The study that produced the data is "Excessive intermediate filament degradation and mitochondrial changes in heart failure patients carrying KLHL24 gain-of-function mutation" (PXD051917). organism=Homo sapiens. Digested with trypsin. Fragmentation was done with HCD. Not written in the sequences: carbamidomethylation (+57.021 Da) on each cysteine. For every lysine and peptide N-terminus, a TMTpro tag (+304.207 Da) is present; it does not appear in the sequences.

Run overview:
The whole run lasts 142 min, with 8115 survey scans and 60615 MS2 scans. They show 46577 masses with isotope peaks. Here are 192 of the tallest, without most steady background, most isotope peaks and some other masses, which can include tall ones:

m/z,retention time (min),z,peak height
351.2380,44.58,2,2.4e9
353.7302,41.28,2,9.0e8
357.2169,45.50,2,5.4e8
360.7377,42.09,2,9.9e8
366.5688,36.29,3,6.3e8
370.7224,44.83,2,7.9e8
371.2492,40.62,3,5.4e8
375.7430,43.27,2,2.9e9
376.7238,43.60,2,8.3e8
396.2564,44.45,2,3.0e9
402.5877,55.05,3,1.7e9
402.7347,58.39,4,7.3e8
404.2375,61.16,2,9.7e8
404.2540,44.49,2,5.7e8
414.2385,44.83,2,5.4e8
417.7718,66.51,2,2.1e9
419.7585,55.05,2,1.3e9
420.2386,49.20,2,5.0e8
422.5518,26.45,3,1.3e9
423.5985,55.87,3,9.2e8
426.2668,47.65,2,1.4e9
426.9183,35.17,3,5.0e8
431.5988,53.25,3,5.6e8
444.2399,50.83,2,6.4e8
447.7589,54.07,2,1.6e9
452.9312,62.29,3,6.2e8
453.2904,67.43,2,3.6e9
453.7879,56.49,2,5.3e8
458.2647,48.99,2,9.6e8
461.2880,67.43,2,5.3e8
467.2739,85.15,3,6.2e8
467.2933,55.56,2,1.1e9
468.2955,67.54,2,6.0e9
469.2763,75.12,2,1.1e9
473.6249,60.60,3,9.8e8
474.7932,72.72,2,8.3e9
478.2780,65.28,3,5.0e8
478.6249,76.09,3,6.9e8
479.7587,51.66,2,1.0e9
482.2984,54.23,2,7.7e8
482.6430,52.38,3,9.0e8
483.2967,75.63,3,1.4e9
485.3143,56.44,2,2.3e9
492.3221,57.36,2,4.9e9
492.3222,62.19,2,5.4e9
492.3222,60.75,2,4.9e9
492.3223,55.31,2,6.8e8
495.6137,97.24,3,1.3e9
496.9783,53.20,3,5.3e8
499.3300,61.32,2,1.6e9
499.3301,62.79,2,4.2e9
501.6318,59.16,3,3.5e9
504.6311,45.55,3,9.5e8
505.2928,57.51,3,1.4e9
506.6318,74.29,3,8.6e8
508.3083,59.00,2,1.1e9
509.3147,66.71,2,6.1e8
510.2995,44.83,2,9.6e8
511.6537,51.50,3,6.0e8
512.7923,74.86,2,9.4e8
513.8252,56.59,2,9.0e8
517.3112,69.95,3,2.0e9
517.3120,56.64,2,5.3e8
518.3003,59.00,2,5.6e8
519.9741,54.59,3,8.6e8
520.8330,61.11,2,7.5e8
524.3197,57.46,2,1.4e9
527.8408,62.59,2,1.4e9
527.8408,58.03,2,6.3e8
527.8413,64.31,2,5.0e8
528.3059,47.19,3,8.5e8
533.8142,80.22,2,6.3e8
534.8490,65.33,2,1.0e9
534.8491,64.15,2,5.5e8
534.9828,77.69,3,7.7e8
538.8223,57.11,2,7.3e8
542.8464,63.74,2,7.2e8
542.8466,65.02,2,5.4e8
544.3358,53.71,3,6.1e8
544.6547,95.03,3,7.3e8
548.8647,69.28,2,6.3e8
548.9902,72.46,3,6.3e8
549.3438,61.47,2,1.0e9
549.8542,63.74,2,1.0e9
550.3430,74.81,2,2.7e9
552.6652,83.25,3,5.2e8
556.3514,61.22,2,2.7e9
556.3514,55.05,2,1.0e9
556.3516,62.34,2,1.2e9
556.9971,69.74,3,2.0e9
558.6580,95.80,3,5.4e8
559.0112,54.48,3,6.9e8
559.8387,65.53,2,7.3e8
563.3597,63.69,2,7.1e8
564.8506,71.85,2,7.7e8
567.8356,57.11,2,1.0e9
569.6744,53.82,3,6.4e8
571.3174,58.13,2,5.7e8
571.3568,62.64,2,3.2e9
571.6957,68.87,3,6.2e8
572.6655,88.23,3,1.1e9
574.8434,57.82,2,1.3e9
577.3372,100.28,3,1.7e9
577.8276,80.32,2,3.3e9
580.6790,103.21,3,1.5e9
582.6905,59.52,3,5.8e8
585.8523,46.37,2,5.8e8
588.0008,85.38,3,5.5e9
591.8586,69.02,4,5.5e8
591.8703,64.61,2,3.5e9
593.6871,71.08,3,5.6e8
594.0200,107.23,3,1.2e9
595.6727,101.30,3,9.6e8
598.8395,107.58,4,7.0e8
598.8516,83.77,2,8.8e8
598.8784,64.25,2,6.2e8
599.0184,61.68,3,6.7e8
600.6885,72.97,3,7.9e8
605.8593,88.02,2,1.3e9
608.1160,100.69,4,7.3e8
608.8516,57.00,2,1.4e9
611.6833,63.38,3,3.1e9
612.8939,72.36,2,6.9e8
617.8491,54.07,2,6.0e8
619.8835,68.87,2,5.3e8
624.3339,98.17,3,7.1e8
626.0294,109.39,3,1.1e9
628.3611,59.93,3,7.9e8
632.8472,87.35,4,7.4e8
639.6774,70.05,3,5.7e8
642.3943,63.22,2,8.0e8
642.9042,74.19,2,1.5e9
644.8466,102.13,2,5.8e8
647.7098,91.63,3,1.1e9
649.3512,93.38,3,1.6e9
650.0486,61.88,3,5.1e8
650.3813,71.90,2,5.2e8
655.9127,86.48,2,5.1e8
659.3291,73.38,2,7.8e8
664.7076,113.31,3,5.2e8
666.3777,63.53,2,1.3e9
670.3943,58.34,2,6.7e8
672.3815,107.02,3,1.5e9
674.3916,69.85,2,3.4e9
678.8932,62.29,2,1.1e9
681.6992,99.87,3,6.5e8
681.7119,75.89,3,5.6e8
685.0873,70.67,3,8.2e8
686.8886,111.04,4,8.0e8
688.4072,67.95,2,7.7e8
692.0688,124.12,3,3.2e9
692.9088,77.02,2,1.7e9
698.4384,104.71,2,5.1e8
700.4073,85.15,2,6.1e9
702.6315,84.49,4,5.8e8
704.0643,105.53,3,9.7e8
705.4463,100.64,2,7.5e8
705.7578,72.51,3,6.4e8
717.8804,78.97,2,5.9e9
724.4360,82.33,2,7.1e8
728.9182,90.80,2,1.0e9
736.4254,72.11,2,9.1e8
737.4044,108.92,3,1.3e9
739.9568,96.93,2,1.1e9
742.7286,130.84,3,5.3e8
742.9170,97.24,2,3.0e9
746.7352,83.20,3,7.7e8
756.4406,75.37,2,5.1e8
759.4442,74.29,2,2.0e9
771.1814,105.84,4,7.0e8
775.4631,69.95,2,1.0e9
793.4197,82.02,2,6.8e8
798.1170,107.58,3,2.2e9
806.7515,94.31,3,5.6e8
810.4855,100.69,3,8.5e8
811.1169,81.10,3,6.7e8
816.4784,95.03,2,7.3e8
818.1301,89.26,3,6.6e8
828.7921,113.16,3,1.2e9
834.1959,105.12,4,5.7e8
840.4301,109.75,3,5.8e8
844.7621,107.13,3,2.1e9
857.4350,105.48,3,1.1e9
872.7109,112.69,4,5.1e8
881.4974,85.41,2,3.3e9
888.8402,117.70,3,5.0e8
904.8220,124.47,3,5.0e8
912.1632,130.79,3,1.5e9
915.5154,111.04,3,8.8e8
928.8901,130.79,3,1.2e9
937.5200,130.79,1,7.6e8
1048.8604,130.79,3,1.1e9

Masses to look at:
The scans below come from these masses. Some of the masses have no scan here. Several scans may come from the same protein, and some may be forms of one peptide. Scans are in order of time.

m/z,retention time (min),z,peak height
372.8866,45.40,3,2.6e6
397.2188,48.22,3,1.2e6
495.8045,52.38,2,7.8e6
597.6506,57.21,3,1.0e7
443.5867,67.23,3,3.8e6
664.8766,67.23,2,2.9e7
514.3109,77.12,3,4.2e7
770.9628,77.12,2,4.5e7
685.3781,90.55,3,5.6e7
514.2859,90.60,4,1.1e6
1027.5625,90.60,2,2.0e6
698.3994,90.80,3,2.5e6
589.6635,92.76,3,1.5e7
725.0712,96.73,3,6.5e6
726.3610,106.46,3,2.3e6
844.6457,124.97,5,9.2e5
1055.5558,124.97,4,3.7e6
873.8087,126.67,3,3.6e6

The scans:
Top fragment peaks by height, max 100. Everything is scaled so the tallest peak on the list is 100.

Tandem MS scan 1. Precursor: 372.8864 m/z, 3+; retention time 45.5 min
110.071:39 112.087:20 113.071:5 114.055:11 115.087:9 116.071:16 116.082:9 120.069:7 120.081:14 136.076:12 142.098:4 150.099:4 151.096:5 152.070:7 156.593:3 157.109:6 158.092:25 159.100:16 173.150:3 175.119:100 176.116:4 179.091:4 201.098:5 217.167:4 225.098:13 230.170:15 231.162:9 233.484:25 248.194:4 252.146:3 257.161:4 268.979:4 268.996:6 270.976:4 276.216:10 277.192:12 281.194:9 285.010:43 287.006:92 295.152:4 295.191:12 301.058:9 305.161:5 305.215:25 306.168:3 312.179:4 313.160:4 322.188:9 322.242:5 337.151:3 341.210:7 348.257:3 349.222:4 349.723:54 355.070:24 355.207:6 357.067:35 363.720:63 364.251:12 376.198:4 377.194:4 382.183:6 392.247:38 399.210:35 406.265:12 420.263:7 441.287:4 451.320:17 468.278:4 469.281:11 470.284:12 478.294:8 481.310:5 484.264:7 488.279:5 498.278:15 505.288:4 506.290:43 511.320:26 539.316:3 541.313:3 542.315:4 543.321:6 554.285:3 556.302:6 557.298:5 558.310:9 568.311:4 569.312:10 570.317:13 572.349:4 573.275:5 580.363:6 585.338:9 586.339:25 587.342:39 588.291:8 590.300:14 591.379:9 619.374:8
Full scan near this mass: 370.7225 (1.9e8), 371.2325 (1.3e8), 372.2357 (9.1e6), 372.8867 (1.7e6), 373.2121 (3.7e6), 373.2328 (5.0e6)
Suggested sequence: SNLVSHR
How sure: confident, 98%
Marked peaks: 110.07 Imm-H, 112.09 Imm-R-NH3, 156.59 y2^2+, 157.11 y1-H2O, 158.09 y1-NH3, 175.12 y1, 295.15 y2-NH3, 305.22 intact tag, 312.18 y2, 364.25 a1, 382.18 y3-NH3, 392.25 b1, 399.21 y3, 478.29 a2, 488.28 b2-H2O, 498.28 y4, 506.29 b2, 591.38 a3, 619.37 b3

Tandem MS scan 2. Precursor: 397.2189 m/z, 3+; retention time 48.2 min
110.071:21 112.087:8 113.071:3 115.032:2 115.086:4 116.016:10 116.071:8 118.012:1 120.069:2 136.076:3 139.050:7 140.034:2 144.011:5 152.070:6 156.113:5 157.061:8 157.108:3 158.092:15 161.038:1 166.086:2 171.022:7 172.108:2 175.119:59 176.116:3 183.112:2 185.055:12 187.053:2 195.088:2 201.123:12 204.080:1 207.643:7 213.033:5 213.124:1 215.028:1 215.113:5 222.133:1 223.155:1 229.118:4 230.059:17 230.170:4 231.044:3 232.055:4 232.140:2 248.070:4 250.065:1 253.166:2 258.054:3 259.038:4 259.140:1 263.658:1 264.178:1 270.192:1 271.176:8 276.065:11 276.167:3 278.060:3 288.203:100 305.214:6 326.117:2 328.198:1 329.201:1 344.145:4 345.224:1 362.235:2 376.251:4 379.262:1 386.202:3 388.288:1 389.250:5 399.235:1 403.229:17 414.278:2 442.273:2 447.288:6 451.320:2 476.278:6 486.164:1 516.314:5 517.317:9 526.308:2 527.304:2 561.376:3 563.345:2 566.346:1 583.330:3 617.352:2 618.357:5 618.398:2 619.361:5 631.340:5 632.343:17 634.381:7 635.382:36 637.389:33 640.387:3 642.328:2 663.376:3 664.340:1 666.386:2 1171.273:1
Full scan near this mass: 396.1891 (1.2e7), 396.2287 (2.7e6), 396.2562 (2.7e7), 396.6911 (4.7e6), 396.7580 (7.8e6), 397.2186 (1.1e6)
Suggested sequence: GNMGHLTR
How sure: confident, 99%
Marked peaks: 110.07 Imm-H, 112.09 Imm-R-NH3, 157.11 y1-H2O, 158.09 y1-NH3, 175.12 y1, 259.14 y2-NH3, 263.66 y4^2+, 276.17 y2, 305.21 intact tag, 362.24 b1, 389.25 y3, 476.28 b2, 526.31 y4, 583.33 y5, 664.34 b4

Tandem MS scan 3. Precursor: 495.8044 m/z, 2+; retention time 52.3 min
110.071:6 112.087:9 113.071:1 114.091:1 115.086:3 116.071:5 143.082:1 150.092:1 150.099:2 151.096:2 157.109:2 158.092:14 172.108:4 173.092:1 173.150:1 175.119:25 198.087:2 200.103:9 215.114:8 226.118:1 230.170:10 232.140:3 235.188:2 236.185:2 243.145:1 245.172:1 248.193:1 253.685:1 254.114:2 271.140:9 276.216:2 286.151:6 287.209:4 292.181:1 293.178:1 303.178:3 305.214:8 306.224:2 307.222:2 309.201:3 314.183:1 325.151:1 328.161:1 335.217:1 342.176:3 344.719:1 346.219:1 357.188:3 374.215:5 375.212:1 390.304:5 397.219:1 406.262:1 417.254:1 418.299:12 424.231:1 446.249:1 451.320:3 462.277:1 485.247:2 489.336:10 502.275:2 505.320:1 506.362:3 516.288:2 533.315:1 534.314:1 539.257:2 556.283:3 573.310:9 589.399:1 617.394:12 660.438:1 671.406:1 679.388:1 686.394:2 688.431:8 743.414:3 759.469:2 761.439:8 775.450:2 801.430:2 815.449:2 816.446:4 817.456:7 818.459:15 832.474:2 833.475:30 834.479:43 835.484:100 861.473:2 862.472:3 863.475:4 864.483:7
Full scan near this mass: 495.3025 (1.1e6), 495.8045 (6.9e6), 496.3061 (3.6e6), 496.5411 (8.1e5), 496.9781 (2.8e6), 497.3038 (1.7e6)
Suggested sequence: IAQAAGR
How sure: probable, 90%
Alternative assignments: LAQAAGR (unlikely, 10%)
Marked peaks, assuming the first: 112.09 Imm-R-NH3, 157.11 y1-H2O, 158.09 y1-NH3, 175.12 y1, 200.10 int AAG, 215.11 y2-NH3, 232.14 y2, 271.14 int AQA, 286.15 y3-NH3, 303.18 y3, 305.21 intact tag, 328.16 int QAAG, 342.18 int AQAA, 357.19 y4-NH3, 374.22 y4, 390.30 a1, 418.30 b1, 485.25 y5-NH3, 489.34 b2, 502.28 y5, 556.28 y6-NH3, 573.31 y6, 589.40 a3, 617.39 b3, 660.44 a4, 671.41 b4-NH3, 688.43 b4, 759.47 b5

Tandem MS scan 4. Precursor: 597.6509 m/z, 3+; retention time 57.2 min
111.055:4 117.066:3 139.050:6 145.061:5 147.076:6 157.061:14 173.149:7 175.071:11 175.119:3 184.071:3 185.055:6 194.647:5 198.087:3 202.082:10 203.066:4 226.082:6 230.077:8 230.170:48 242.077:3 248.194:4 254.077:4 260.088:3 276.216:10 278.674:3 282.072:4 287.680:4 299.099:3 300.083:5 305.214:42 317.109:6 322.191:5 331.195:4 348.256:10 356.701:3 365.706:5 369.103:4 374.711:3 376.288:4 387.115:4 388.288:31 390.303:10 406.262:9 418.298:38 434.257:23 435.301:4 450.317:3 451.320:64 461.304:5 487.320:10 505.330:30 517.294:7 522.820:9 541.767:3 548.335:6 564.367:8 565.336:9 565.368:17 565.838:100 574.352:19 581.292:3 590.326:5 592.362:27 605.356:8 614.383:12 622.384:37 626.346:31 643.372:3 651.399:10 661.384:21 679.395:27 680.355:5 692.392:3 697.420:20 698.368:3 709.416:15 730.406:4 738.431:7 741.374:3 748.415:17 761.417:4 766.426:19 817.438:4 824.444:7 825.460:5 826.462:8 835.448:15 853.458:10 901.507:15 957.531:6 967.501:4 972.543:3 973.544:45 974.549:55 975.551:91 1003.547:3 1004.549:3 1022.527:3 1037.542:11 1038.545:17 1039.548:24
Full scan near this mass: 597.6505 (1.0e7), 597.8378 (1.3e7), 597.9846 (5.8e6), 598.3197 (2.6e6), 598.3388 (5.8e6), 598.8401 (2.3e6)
Suggested sequence: LSSSSSNDSGNK
How sure: confident, 99%
Marked peaks: 242.08 int DSG-H2O, 260.09 int DSG, 299.10 int SND-H2O, 305.21 intact tag, 317.11 int SND, 390.30 a1, 418.30 b1, 451.32 y1, 487.32 b2-H2O, 505.33 b2, 548.34 y2-NH3, 564.37 a3, 565.37 y2, 574.35 b3-H2O, 592.36 b3, 605.36 y3-NH3, 622.38 y3, 651.40 a4, 661.38 b4-H2O, 679.40 b4, 692.39 y4-NH3, 709.42 y4, 738.43 a5, 748.42 b5-H2O, 766.43 b5, 824.44 y5, 825.46 a6, 835.45 b6-H2O, 853.46 b6, 967.50 b7

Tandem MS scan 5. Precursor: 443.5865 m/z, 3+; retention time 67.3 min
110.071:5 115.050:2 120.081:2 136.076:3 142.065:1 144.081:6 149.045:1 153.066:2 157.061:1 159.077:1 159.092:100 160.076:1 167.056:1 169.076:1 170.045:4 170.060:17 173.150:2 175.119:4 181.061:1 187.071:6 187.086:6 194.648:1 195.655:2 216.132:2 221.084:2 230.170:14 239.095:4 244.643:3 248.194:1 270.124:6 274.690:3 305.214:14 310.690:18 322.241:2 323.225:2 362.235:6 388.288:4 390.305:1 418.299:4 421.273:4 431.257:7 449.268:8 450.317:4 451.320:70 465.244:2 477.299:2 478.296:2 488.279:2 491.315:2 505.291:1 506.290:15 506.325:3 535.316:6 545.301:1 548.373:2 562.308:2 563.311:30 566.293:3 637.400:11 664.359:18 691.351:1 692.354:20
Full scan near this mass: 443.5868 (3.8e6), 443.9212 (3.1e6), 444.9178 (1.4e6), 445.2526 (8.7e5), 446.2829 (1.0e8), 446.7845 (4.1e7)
Suggested sequence: GSGGEWK
How sure: confident, 99%
Marked peaks: 115.05 int GG, 159.08 int GE-CO, 159.09 Imm-W, 187.07 int GE, 305.21 intact tag, 310.69 y2-NH3^2+, 362.24 b1, 421.27 a2, 431.26 b2-H2O, 449.27 b2, 451.32 y1, 478.30 a3, 488.28 b3-H2O, 506.29 b3, 535.32 a4, 545.30 b4-H2O, 563.31 b4, 637.40 y2, 664.36 a5, 692.35 b5

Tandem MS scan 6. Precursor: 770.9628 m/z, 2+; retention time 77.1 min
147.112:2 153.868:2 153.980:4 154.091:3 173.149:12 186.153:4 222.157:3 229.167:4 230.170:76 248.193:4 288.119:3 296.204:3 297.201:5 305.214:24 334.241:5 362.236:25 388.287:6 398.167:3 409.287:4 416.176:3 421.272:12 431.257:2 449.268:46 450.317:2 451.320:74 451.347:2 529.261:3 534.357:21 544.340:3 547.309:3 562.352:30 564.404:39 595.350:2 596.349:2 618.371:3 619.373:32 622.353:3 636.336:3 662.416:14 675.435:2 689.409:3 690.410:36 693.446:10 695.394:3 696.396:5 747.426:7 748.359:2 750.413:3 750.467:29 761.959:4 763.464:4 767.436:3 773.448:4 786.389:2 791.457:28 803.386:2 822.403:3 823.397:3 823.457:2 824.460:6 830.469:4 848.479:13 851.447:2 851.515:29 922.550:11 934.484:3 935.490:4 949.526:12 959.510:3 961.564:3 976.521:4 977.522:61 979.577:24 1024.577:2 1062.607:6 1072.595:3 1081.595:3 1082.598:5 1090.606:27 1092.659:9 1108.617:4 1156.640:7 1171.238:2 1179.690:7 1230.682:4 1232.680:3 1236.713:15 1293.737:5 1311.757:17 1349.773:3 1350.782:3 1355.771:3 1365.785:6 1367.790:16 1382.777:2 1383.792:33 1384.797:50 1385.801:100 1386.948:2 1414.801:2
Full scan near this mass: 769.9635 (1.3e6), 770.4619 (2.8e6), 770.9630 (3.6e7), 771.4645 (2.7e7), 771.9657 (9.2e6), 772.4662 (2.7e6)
Suggested sequence: GSLGATGEIK
How sure: confident, 99%
Marked peaks: 288.12 int TGE, 305.21 intact tag, 334.24 a1, 362.24 b1, 421.27 a2, 431.26 b2-H2O, 449.27 b2, 451.32 y1, 534.36 a3, 544.34 b3-H2O, 562.35 b3, 564.40 y2, 619.37 b4, 662.42 a5, 675.44 y3-H2O, 690.41 b5, 693.45 y3, 750.47 y4, 761.96 prec-H2O^2+, 763.46 a6, 773.45 b6-H2O, 791.46 b6, 830.47 b7-H2O, 848.48 b7, 851.52 y5, 922.55 y6, 949.53 a8, 959.51 b8-H2O, 961.56 y7-H2O, 977.52 b8, 979.58 y7, 1062.61 a9, 1072.60 b9-H2O, 1090.61 b9, 1092.66 y8, 1179.69 y9

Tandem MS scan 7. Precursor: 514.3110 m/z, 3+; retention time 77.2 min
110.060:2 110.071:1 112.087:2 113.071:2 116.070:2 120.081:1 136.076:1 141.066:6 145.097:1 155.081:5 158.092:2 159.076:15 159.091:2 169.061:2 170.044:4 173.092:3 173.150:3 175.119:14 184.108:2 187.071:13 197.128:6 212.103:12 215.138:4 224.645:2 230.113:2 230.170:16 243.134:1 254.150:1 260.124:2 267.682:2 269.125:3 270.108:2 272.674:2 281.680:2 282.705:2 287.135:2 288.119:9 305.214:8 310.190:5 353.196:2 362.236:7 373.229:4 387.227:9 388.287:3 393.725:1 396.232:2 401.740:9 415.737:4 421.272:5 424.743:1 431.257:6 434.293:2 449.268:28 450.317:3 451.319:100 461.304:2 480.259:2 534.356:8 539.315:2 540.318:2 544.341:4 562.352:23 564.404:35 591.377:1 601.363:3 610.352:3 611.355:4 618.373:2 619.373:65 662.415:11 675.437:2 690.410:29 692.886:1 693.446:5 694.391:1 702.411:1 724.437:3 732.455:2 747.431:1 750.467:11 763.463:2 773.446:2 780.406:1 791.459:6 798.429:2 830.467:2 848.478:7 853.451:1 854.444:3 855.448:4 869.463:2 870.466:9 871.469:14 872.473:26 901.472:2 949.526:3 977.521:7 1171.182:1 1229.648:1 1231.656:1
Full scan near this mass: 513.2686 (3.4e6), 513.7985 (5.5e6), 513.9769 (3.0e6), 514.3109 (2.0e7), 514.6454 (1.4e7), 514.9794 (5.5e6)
The same neutral mass as scan 6, at another charge and at about the same time. The peaks in common include scan 6's b5, b6, b7, b8, y1, y2, y3 and y4.
Suggested sequence: GSLGATGEIK
How sure: confident, 99%
Marked peaks: 141.07 int TG-H2O, 145.10 int AT-CO, 155.08 int AT-H2O, 159.08 int TG, 169.06 int GE-H2O, 173.09 int AT, 187.07 int GE, 212.10 int GAT-H2O, 215.14 int EI-CO, 230.11 int GAT, 243.13 int EI, 270.11 int TGE-H2O, 282.71 y2^2+, 287.14 int GATG, 288.12 int TGE, 305.21 intact tag, 362.24 b1, 421.27 a2, 431.26 b2-H2O, 434.29 y1-NH3, 449.27 b2, 451.32 y1, 534.36 a3, 544.34 b3-H2O, 562.35 b3, 564.40 y2, 591.38 a4, 601.36 b4-H2O, 619.37 b4, 662.42 a5, 675.44 y3-H2O, 690.41 b5, 693.45 y3, 732.46 y4-H2O, 750.47 y4, 763.46 a6, 773.45 b6-H2O, 791.46 b6, 830.47 b7-H2O, 848.48 b7, 949.53 a8, 977.52 b8

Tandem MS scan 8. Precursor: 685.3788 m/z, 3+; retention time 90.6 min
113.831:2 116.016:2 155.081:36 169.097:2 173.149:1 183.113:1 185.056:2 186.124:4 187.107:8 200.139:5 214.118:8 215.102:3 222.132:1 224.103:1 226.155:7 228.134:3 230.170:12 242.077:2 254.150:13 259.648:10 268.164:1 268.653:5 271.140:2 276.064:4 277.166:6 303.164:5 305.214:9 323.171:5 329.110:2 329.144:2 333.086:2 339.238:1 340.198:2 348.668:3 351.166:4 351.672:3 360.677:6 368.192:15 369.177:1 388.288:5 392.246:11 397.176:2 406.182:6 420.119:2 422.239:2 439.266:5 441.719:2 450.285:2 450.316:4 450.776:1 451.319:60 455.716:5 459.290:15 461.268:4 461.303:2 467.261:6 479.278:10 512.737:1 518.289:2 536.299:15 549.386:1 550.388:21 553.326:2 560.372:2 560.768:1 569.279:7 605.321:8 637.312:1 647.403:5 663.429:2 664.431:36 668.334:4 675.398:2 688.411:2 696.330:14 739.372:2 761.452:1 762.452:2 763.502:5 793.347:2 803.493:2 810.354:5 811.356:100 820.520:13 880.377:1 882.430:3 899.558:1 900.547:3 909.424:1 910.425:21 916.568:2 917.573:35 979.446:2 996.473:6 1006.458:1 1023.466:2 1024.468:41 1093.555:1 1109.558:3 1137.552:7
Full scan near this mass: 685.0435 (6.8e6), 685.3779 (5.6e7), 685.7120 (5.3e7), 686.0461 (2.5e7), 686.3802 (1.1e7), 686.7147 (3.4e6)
Suggested sequence: SSGCDVNLPGVNVK
How sure: confident, 99%
Marked peaks: 155.08 int PG, 186.12 int VN-CO, 187.11 int DV-CO, 200.14 int NL-CO, 214.12 int VN, 215.10 int DV, 228.13 int NL, 254.15 int PGV, 268.16 int LPG, 271.14 int GVN, 276.06 int CD, 305.21 intact tag, 329.14 int DVN, 333.09 int GCD, 368.19 int PGVN, 392.25 b1, 420.12 int SGCD, 450.78 y6-NH3^2+, 451.32 y1, 459.29 y6^2+, 461.27 b2-H2O, 467.26 int PGVNV, 479.28 b2, 518.29 b3-H2O, 536.30 b3, 550.39 y2, 647.40 y3-NH3, 664.43 y3, 668.33 a4, 696.33 b4, 763.50 y4, 793.35 b5-H2O, 803.49 y5-NH3, 811.36 b5, 820.52 y5, 882.43 a6, 900.55 y6-NH3, 910.43 b6, 917.57 y6, 996.47 a7, 1006.46 b7-H2O, 1024.47 b7, 1109.56 a8, 1137.55 b8

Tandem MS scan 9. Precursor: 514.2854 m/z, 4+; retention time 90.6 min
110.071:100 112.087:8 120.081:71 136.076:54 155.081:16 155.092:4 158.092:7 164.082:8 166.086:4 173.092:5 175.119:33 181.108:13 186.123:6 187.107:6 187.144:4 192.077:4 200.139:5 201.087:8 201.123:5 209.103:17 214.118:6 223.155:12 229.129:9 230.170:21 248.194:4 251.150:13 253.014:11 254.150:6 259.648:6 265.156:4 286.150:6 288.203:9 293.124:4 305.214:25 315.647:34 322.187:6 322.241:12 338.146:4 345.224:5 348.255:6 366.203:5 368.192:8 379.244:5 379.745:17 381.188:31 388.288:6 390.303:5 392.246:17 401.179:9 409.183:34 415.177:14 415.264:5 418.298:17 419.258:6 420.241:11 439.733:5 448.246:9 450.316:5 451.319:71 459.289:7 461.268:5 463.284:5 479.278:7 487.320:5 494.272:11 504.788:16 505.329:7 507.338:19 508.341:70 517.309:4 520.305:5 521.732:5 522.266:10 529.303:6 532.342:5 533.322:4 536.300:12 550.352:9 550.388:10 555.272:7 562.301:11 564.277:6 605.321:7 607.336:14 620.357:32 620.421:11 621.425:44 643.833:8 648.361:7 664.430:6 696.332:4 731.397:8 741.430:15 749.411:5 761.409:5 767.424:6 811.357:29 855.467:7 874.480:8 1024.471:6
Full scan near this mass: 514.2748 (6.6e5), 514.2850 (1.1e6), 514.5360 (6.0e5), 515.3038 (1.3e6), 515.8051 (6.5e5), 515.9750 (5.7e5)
The same neutral mass as scan 8, at another charge and at about the same time. Shared peaks include scan 8's b3, b4, b5, b7, y1, y2, y3 and y6^2+.
Suggested sequence: SSGCDVNLPGVNVK
How sure: probable, 90%
Marked peaks: 305.21 intact tag, 392.25 b1, 451.32 y1, 459.29 y6^2+, 461.27 b2-H2O, 479.28 b2, 536.30 b3, 550.39 y2, 664.43 y3, 696.33 b4, 811.36 b5, 1024.47 b7

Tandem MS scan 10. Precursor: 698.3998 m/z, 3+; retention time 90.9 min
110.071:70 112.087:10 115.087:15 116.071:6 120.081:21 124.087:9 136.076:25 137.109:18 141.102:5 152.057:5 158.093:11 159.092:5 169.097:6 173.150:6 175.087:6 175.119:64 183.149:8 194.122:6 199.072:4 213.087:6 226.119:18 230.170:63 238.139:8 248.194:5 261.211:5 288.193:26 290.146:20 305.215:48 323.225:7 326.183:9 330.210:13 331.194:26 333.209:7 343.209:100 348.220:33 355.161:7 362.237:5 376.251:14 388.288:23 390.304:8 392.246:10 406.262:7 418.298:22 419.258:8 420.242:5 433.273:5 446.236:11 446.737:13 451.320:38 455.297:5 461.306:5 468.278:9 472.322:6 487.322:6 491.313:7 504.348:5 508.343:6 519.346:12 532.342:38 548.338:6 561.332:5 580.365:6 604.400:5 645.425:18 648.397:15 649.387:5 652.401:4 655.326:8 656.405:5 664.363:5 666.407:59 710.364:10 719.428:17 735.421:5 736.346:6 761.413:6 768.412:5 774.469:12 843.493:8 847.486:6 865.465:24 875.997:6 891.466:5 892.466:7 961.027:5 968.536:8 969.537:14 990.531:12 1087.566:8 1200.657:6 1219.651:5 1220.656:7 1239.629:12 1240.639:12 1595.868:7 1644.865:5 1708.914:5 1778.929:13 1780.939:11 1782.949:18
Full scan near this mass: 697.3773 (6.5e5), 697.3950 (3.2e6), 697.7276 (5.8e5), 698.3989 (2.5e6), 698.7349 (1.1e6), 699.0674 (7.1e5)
Suggested sequence: SVLDQLQDKDPAR
How sure: confident, 99%
Marked peaks: 112.09 Imm-R-NH3, 158.09 y1-NH3, 175.12 y1, 305.22 intact tag, 326.18 y3-NH3, 343.21 y3, 392.25 b1, 491.31 b2, 604.40 b3, 719.43 b4, 847.49 b5, 876.00 b10^2+
Further peaks fit a co-eluting peptide: INLESEPQEFKPIGTAHNR/4 at m/z 697.89, with 532.34 b2, 645.43 b3, 655.33 y6, 768.41 y7, 774.47 b4, 865.47 y8

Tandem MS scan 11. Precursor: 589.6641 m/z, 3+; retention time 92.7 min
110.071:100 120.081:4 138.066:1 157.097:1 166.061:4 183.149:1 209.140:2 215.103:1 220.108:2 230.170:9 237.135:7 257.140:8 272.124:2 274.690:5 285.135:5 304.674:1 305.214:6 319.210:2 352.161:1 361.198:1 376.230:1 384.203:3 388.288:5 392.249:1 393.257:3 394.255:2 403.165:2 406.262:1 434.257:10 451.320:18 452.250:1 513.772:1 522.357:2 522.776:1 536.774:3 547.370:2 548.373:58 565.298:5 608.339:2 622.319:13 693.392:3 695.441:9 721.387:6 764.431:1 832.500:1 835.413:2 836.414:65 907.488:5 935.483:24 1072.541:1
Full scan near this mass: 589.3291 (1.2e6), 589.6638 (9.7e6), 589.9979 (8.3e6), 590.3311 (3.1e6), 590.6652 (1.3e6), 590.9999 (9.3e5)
Suggested sequence: EMGVDVHFPK
How sure: confident, 99%
Marked peaks: 110.07 Imm-H, 120.08 Imm-F, 157.10 int GV, 209.14 int VH-CO, 215.10 int VD, 237.14 int VH, 257.14 int HF-CO, 272.12 int GVD, 274.69 y2^2+, 285.14 int HF, 305.21 intact tag, 352.16 int DVH, 384.20 int VHF, 403.17 int MGVD, 406.26 a1, 434.26 b1, 451.32 y1, 536.77 b7^2+, 548.37 y2, 565.30 b2, 622.32 b3, 693.39 a4, 695.44 y3, 721.39 b4, 832.50 y4, 836.41 b5, 907.49 a6, 935.48 b6, 1072.54 b7

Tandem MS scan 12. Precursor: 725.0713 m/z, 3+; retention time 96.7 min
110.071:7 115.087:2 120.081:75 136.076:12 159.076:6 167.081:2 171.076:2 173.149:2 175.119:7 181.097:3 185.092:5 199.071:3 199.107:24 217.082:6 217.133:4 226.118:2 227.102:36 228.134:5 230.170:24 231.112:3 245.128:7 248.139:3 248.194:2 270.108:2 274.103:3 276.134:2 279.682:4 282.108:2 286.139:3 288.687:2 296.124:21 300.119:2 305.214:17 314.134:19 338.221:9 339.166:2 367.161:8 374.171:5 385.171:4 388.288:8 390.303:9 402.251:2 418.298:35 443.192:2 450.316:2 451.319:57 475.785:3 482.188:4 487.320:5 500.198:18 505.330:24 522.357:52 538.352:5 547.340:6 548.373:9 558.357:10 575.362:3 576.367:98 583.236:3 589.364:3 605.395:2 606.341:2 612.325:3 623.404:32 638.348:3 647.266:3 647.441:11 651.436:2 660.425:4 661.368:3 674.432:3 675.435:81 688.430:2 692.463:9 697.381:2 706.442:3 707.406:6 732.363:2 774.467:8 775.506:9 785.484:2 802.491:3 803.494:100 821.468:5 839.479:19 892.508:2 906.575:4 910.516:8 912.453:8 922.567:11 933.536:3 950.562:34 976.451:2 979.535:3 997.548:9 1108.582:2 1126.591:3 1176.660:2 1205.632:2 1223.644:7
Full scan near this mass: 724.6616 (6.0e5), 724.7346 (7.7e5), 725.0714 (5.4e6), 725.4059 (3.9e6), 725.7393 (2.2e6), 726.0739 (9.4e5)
Suggested sequence: ISAVQFPESADTTAK
How sure: confident, 99%
Marked peaks: 120.08 Imm-F, 159.08 int SA, 199.07 int ES-H2O, 199.11 int PE-CO, 217.08 int ES, 217.13 int FP-CO, 227.10 int PE, 228.13 int VQ, 245.13 int FP, 248.14 int QF-CO, 274.10 int SAD, 276.13 int QF, 296.12 int PES-H2O, 305.21 intact tag, 314.13 int PES, 374.17 int FPE, 385.17 int PESA, 390.30 a1, 418.30 b1, 451.32 y1, 487.32 b2-H2O, 500.20 int PESAD, 505.33 b2, 522.36 y2, 548.37 a3, 558.36 b3-H2O, 576.37 b3, 605.40 y3-H2O, 612.33 y9^2+, 623.40 y3, 647.44 a4, 675.44 b4, 706.44 y4-H2O, 785.48 b5-H2O, 803.49 b5, 821.47 y5-H2O, 839.48 y5, 892.51 y6-H2O, 910.52 y6, 922.57 a6, 933.54 b6-NH3, 950.56 b6, 979.54 y7-H2O, 997.55 y7, 1108.58 y8-H2O, 1126.59 y8, 1176.66 b8, 1205.63 y9-H2O, 1223.64 y9

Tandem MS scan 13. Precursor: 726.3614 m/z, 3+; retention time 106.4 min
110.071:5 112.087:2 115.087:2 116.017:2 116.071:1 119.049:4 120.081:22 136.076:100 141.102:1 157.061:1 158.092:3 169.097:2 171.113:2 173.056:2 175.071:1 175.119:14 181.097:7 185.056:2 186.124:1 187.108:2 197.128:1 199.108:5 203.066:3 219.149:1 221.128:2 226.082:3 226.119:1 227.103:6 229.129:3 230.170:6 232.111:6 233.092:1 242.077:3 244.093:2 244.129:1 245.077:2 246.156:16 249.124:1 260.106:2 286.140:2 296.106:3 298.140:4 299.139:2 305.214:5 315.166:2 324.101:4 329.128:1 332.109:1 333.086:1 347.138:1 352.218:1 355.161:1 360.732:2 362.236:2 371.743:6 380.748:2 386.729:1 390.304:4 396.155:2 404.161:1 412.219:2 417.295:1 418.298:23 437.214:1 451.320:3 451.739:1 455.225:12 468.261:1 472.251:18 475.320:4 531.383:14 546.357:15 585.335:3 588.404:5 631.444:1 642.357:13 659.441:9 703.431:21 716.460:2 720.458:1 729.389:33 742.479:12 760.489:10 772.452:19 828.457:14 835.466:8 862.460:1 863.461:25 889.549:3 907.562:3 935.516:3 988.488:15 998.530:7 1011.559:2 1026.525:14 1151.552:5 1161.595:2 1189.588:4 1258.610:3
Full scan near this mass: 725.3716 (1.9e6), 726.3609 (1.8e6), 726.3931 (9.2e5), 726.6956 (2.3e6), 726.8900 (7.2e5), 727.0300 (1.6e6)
Suggested sequence: ILGDCYYCVSGLPEAR
How sure: confident, 99%
Marked peaks: 112.09 Imm-R-NH3, 136.08 Imm-Y, 158.09 y1-NH3, 169.10 int VS-H2O, 171.11 int LG, 173.06 int GD, 175.12 y1, 187.11 int VS, 199.11 int PE-CO, 226.12 int VSG-H2O, 227.10 int PE, 229.13 y2-NH3, 232.11 int CV-CO, 244.13 int VSG, 246.16 y2, 260.11 int CV, 286.14 int LGD, 296.11 int CY-CO, 298.14 int PEA, 305.21 intact tag, 324.10 int CY, 329.13 int CVS-H2O, 333.09 int GDC, 347.14 int CVS, 390.30 a1, 404.16 int CVSG, 418.30 b1, 455.23 y4-NH3, 472.25 y4, 531.38 b2, 585.34 y5, 588.40 b3, 642.36 y6, 703.43 b4, 729.39 y7, 828.46 y8, 835.47 a5, 863.46 b5, 988.49 y9, 998.53 a6, 1026.53 b6, 1151.55 y10, 1161.60 a7, 1189.59 b7

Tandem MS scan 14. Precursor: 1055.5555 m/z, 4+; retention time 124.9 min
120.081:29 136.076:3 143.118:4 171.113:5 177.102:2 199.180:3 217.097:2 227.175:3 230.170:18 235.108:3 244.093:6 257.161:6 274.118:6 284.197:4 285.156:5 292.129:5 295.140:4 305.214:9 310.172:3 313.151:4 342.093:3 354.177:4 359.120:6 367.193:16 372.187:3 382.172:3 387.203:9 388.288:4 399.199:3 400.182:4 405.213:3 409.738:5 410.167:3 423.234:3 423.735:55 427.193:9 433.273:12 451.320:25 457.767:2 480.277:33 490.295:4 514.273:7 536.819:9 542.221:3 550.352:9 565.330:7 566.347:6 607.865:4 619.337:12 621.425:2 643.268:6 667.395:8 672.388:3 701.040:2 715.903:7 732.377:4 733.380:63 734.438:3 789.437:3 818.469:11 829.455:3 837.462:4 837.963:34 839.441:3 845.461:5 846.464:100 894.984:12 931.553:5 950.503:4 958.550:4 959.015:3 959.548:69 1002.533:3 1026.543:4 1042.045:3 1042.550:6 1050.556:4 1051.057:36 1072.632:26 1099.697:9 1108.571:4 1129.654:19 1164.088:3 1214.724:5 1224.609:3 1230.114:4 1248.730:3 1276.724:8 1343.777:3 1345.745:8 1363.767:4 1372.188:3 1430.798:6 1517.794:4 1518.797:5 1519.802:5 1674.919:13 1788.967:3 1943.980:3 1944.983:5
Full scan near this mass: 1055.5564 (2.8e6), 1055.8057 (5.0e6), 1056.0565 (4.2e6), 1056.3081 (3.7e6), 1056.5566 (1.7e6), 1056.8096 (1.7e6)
Suggested sequence: QGENLILGFSIGGGIDQDPSQNPFSEDKTDK
How sure: confident, 99%
Marked peaks: 120.08 Imm-F, 143.12 int LG-CO, 171.11 int LG, 199.18 int LI-CO, 217.10 int FS-H2O, 227.18 int LI, 235.11 int FS, 244.09 int EN, 274.12 int GFS-H2O, 284.20 int ILG, 285.16 int IGGG, 292.13 int GFS, 295.14 int PSQ-H2O, 305.21 intact tag, 313.15 int PSQ, 359.12 int DQD, 405.21 int LGFS, 427.19 int PSQN, 433.27 b1, 451.32 y1, 490.30 b2, 550.35 y4^2+, 566.35 y2, 607.87 y5^2+, 619.34 b3, 667.40 y3, 672.39 y6^2+, 701.04 y13^3+, 715.90 y7^2+, 733.38 b4, 789.44 y8^2+, 818.47 a5, 829.46 y9-NH3^2+, 837.96 y9^2+, 846.46 b5, 894.98 y10^2+, 931.55 a6, 950.50 y11-NH3^2+, 959.02 y11^2+, 959.55 b6, 1002.53 y12^2+, 1042.05 y13-H2O^2+, 1042.55 y13-NH3^2+, 1051.06 y13^2+, 1072.63 b7, 1099.70 y4, 1108.57 y14^2+, 1129.65 b8, 1164.09 y15-NH3^2+, 1214.72 y5, 1230.11 y16^2+, 1248.73 a9, 1276.72 b9, 1343.78 y6, 1345.75 b10-H2O, 1372.19 y20^2+, 1430.80 y7, 1674.92 y9, 1788.97 y10

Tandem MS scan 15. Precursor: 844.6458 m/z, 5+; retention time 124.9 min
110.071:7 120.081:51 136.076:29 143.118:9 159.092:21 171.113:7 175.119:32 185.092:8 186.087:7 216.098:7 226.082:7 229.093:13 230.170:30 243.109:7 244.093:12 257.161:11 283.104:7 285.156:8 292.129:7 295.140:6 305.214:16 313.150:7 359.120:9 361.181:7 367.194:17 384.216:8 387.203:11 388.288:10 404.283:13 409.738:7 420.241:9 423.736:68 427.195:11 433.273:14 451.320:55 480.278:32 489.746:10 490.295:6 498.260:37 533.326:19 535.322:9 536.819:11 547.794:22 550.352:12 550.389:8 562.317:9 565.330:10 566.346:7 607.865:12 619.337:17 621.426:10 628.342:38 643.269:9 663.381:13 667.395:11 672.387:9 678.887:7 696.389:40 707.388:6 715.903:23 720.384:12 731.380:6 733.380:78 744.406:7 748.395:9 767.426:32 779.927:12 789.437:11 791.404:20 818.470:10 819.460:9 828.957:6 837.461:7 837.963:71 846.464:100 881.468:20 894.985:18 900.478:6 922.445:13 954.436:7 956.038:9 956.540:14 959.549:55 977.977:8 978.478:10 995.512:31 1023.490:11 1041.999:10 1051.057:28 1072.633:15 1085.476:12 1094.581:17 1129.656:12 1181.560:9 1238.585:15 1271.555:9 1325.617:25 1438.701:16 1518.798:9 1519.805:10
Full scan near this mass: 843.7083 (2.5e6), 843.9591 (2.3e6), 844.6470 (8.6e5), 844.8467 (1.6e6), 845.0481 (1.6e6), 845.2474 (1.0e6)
The same neutral mass as scan 14, at another charge and at about the same time. The peaks in common include that scan's y4^2+, y5^2+, y6^2+, y7^2+, y8^2+, y9^2+, y10^2+ and y13^2+.
Suggested sequence: QGENLILGFSIGGGIDQDPSQNPFSEDKTDK
How sure: confident, 99%
Marked peaks: 120.08 Imm-F, 285.16 int IGGG, 292.13 int GFS, 295.14 int PSQ-H2O, 305.21 intact tag, 313.15 int PSQ, 359.12 int DQD, 427.20 int PSQN, 433.27 b1, 451.32 y1, 490.30 b2, 550.35 y4^2+, 566.35 y2, 607.87 y5^2+, 619.34 b3, 663.38 y6-H2O^2+, 667.40 y3, 672.39 y6^2+, 707.39 y7-NH3^2+, 715.90 y7^2+, 733.38 b4, 789.44 y8^2+, 818.47 a5, 828.96 y9-H2O^2+, 837.96 y9^2+, 846.46 b5, 894.99 y10^2+, 959.55 b6, 1051.06 y13^2+, 1072.63 b7, 1129.66 b8

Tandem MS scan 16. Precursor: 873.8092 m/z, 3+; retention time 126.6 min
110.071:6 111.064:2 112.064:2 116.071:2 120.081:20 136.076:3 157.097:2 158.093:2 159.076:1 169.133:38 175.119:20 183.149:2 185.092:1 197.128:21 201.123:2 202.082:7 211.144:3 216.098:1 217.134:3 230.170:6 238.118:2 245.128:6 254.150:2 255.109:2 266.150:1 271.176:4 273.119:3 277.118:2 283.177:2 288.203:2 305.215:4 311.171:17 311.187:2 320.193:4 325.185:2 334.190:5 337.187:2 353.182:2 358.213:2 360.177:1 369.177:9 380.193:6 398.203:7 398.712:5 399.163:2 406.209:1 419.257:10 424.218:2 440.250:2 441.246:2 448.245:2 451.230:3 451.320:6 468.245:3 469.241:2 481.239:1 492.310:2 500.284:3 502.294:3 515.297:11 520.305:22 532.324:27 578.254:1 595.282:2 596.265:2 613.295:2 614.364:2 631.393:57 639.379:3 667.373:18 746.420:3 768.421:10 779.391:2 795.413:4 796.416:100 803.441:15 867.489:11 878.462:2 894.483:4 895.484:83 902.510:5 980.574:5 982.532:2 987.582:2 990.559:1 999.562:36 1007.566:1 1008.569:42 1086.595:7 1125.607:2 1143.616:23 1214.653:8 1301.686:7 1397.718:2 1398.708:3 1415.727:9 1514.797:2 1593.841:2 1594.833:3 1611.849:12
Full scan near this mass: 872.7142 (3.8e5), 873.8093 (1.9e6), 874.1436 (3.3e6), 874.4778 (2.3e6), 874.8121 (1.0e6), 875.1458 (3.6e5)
Suggested sequence: NTFEVIPVNSAGSPVGDVPFIR
How sure: confident, 99%
Marked peaks: 120.08 Imm-F, 157.10 int VG, 158.09 y1-NH3, 159.08 int SA, 169.13 int PV-CO, 175.12 y1, 183.15 int IP-CO, 185.09 int SP, 197.13 int PV, 202.08 int NS, 211.14 int IP, 216.10 int SAG, 217.13 int PF-CO, 245.13 int PF, 254.15 int PVG, 255.11 int NSA-H2O, 271.18 y2-NH3, 273.12 int NSA, 277.12 int FE, 288.20 y2, 305.22 intact tag, 311.17 int PVN, 358.21 int PFI, 369.18 int PVGD, 398.20 int PVNS, 419.26 b1, 468.25 int PVGDV, 469.24 int PVNSA, 492.31 a2, 500.28 y9^2+, 502.29 b2-H2O, 515.30 y4-NH3, 520.31 b2, 532.32 y4, 614.36 y5-NH3, 631.39 y5, 639.38 a3, 667.37 b3, 746.42 y6, 768.42 a4, 779.39 b4-NH3, 796.42 b4, 803.44 y7, 867.49 a5, 878.46 b5-NH3, 895.48 b5, 902.51 y8, 980.57 a6, 982.53 y9-NH3, 990.56 b6-H2O, 999.56 y9, 1008.57 b6, 1086.60 y10, 1125.61 y11-H2O, 1143.62 y11, 1214.65 y12, 1301.69 y13, 1397.72 y14-H2O, 1398.71 y14-NH3, 1415.73 y14, 1514.80 y15, 1593.84 y16-H2O, 1594.83 y16-NH3, 1611.85 y16

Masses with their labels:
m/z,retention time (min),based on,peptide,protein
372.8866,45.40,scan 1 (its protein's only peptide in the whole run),SNLVSHR,REPIN1 (rests on one peptide)
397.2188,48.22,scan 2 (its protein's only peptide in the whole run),GNMGHLTR,PPP6R2 (rests on one peptide)
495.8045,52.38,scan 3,IAQAAGR,DIP2B (or a close relative)
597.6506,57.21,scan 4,LSSSSSNDSGNK,AHNAK
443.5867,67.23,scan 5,GSGGEWK,AHNAK
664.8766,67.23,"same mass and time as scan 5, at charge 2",GSGGEWK,AHNAK
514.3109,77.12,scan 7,GSLGATGEIK,AHNAK
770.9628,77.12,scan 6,GSLGATGEIK,AHNAK
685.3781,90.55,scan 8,SSGCDVNLPGVNVK,AHNAK
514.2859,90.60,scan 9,SSGCDVNLPGVNVK,AHNAK
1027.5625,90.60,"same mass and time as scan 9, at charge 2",SSGCDVNLPGVNVK,AHNAK
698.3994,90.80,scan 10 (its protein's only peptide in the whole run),SVLDQLQDKDPAR,BRD1 (rests on one peptide)
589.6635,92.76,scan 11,EMGVDVHFPK,AHNAK
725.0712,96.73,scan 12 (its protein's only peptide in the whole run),ISAVQFPESADTTAK,PDE3A (rests on one peptide)
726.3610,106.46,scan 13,ILGDCYYCVSGLPEAR,ADCY5 (or a close relative)
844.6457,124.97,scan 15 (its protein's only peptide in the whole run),QGENLILGFSIGGGIDQDPSQNPFSEDKTDK,TAX1BP3 (rests on one peptide)
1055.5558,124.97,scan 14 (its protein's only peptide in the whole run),QGENLILGFSIGGGIDQDPSQNPFSEDKTDK,TAX1BP3 (rests on one peptide)
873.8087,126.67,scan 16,NTFEVIPVNSAGSPVGDVPFIR,DIP2B

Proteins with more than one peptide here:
- Scans 3 and 16: 2 peptides of Disco-interacting protein 2 homolog B (DIP2B, Q9P265). These scans cover residues 772-793 and 968-974 of its 1576 residues. 1 of the peptides could also come from a close relative.
- Scans 4, 5, 6, 7, 8, 9 and 11: 5 peptides of Neuroblast differentiation-associated protein AHNAK (AHNAK, Q09666). These scans cover residues 5463-5472, 5499-5512, 5592-5598, 5677-5686 and 5862-5873 of its 5890 residues.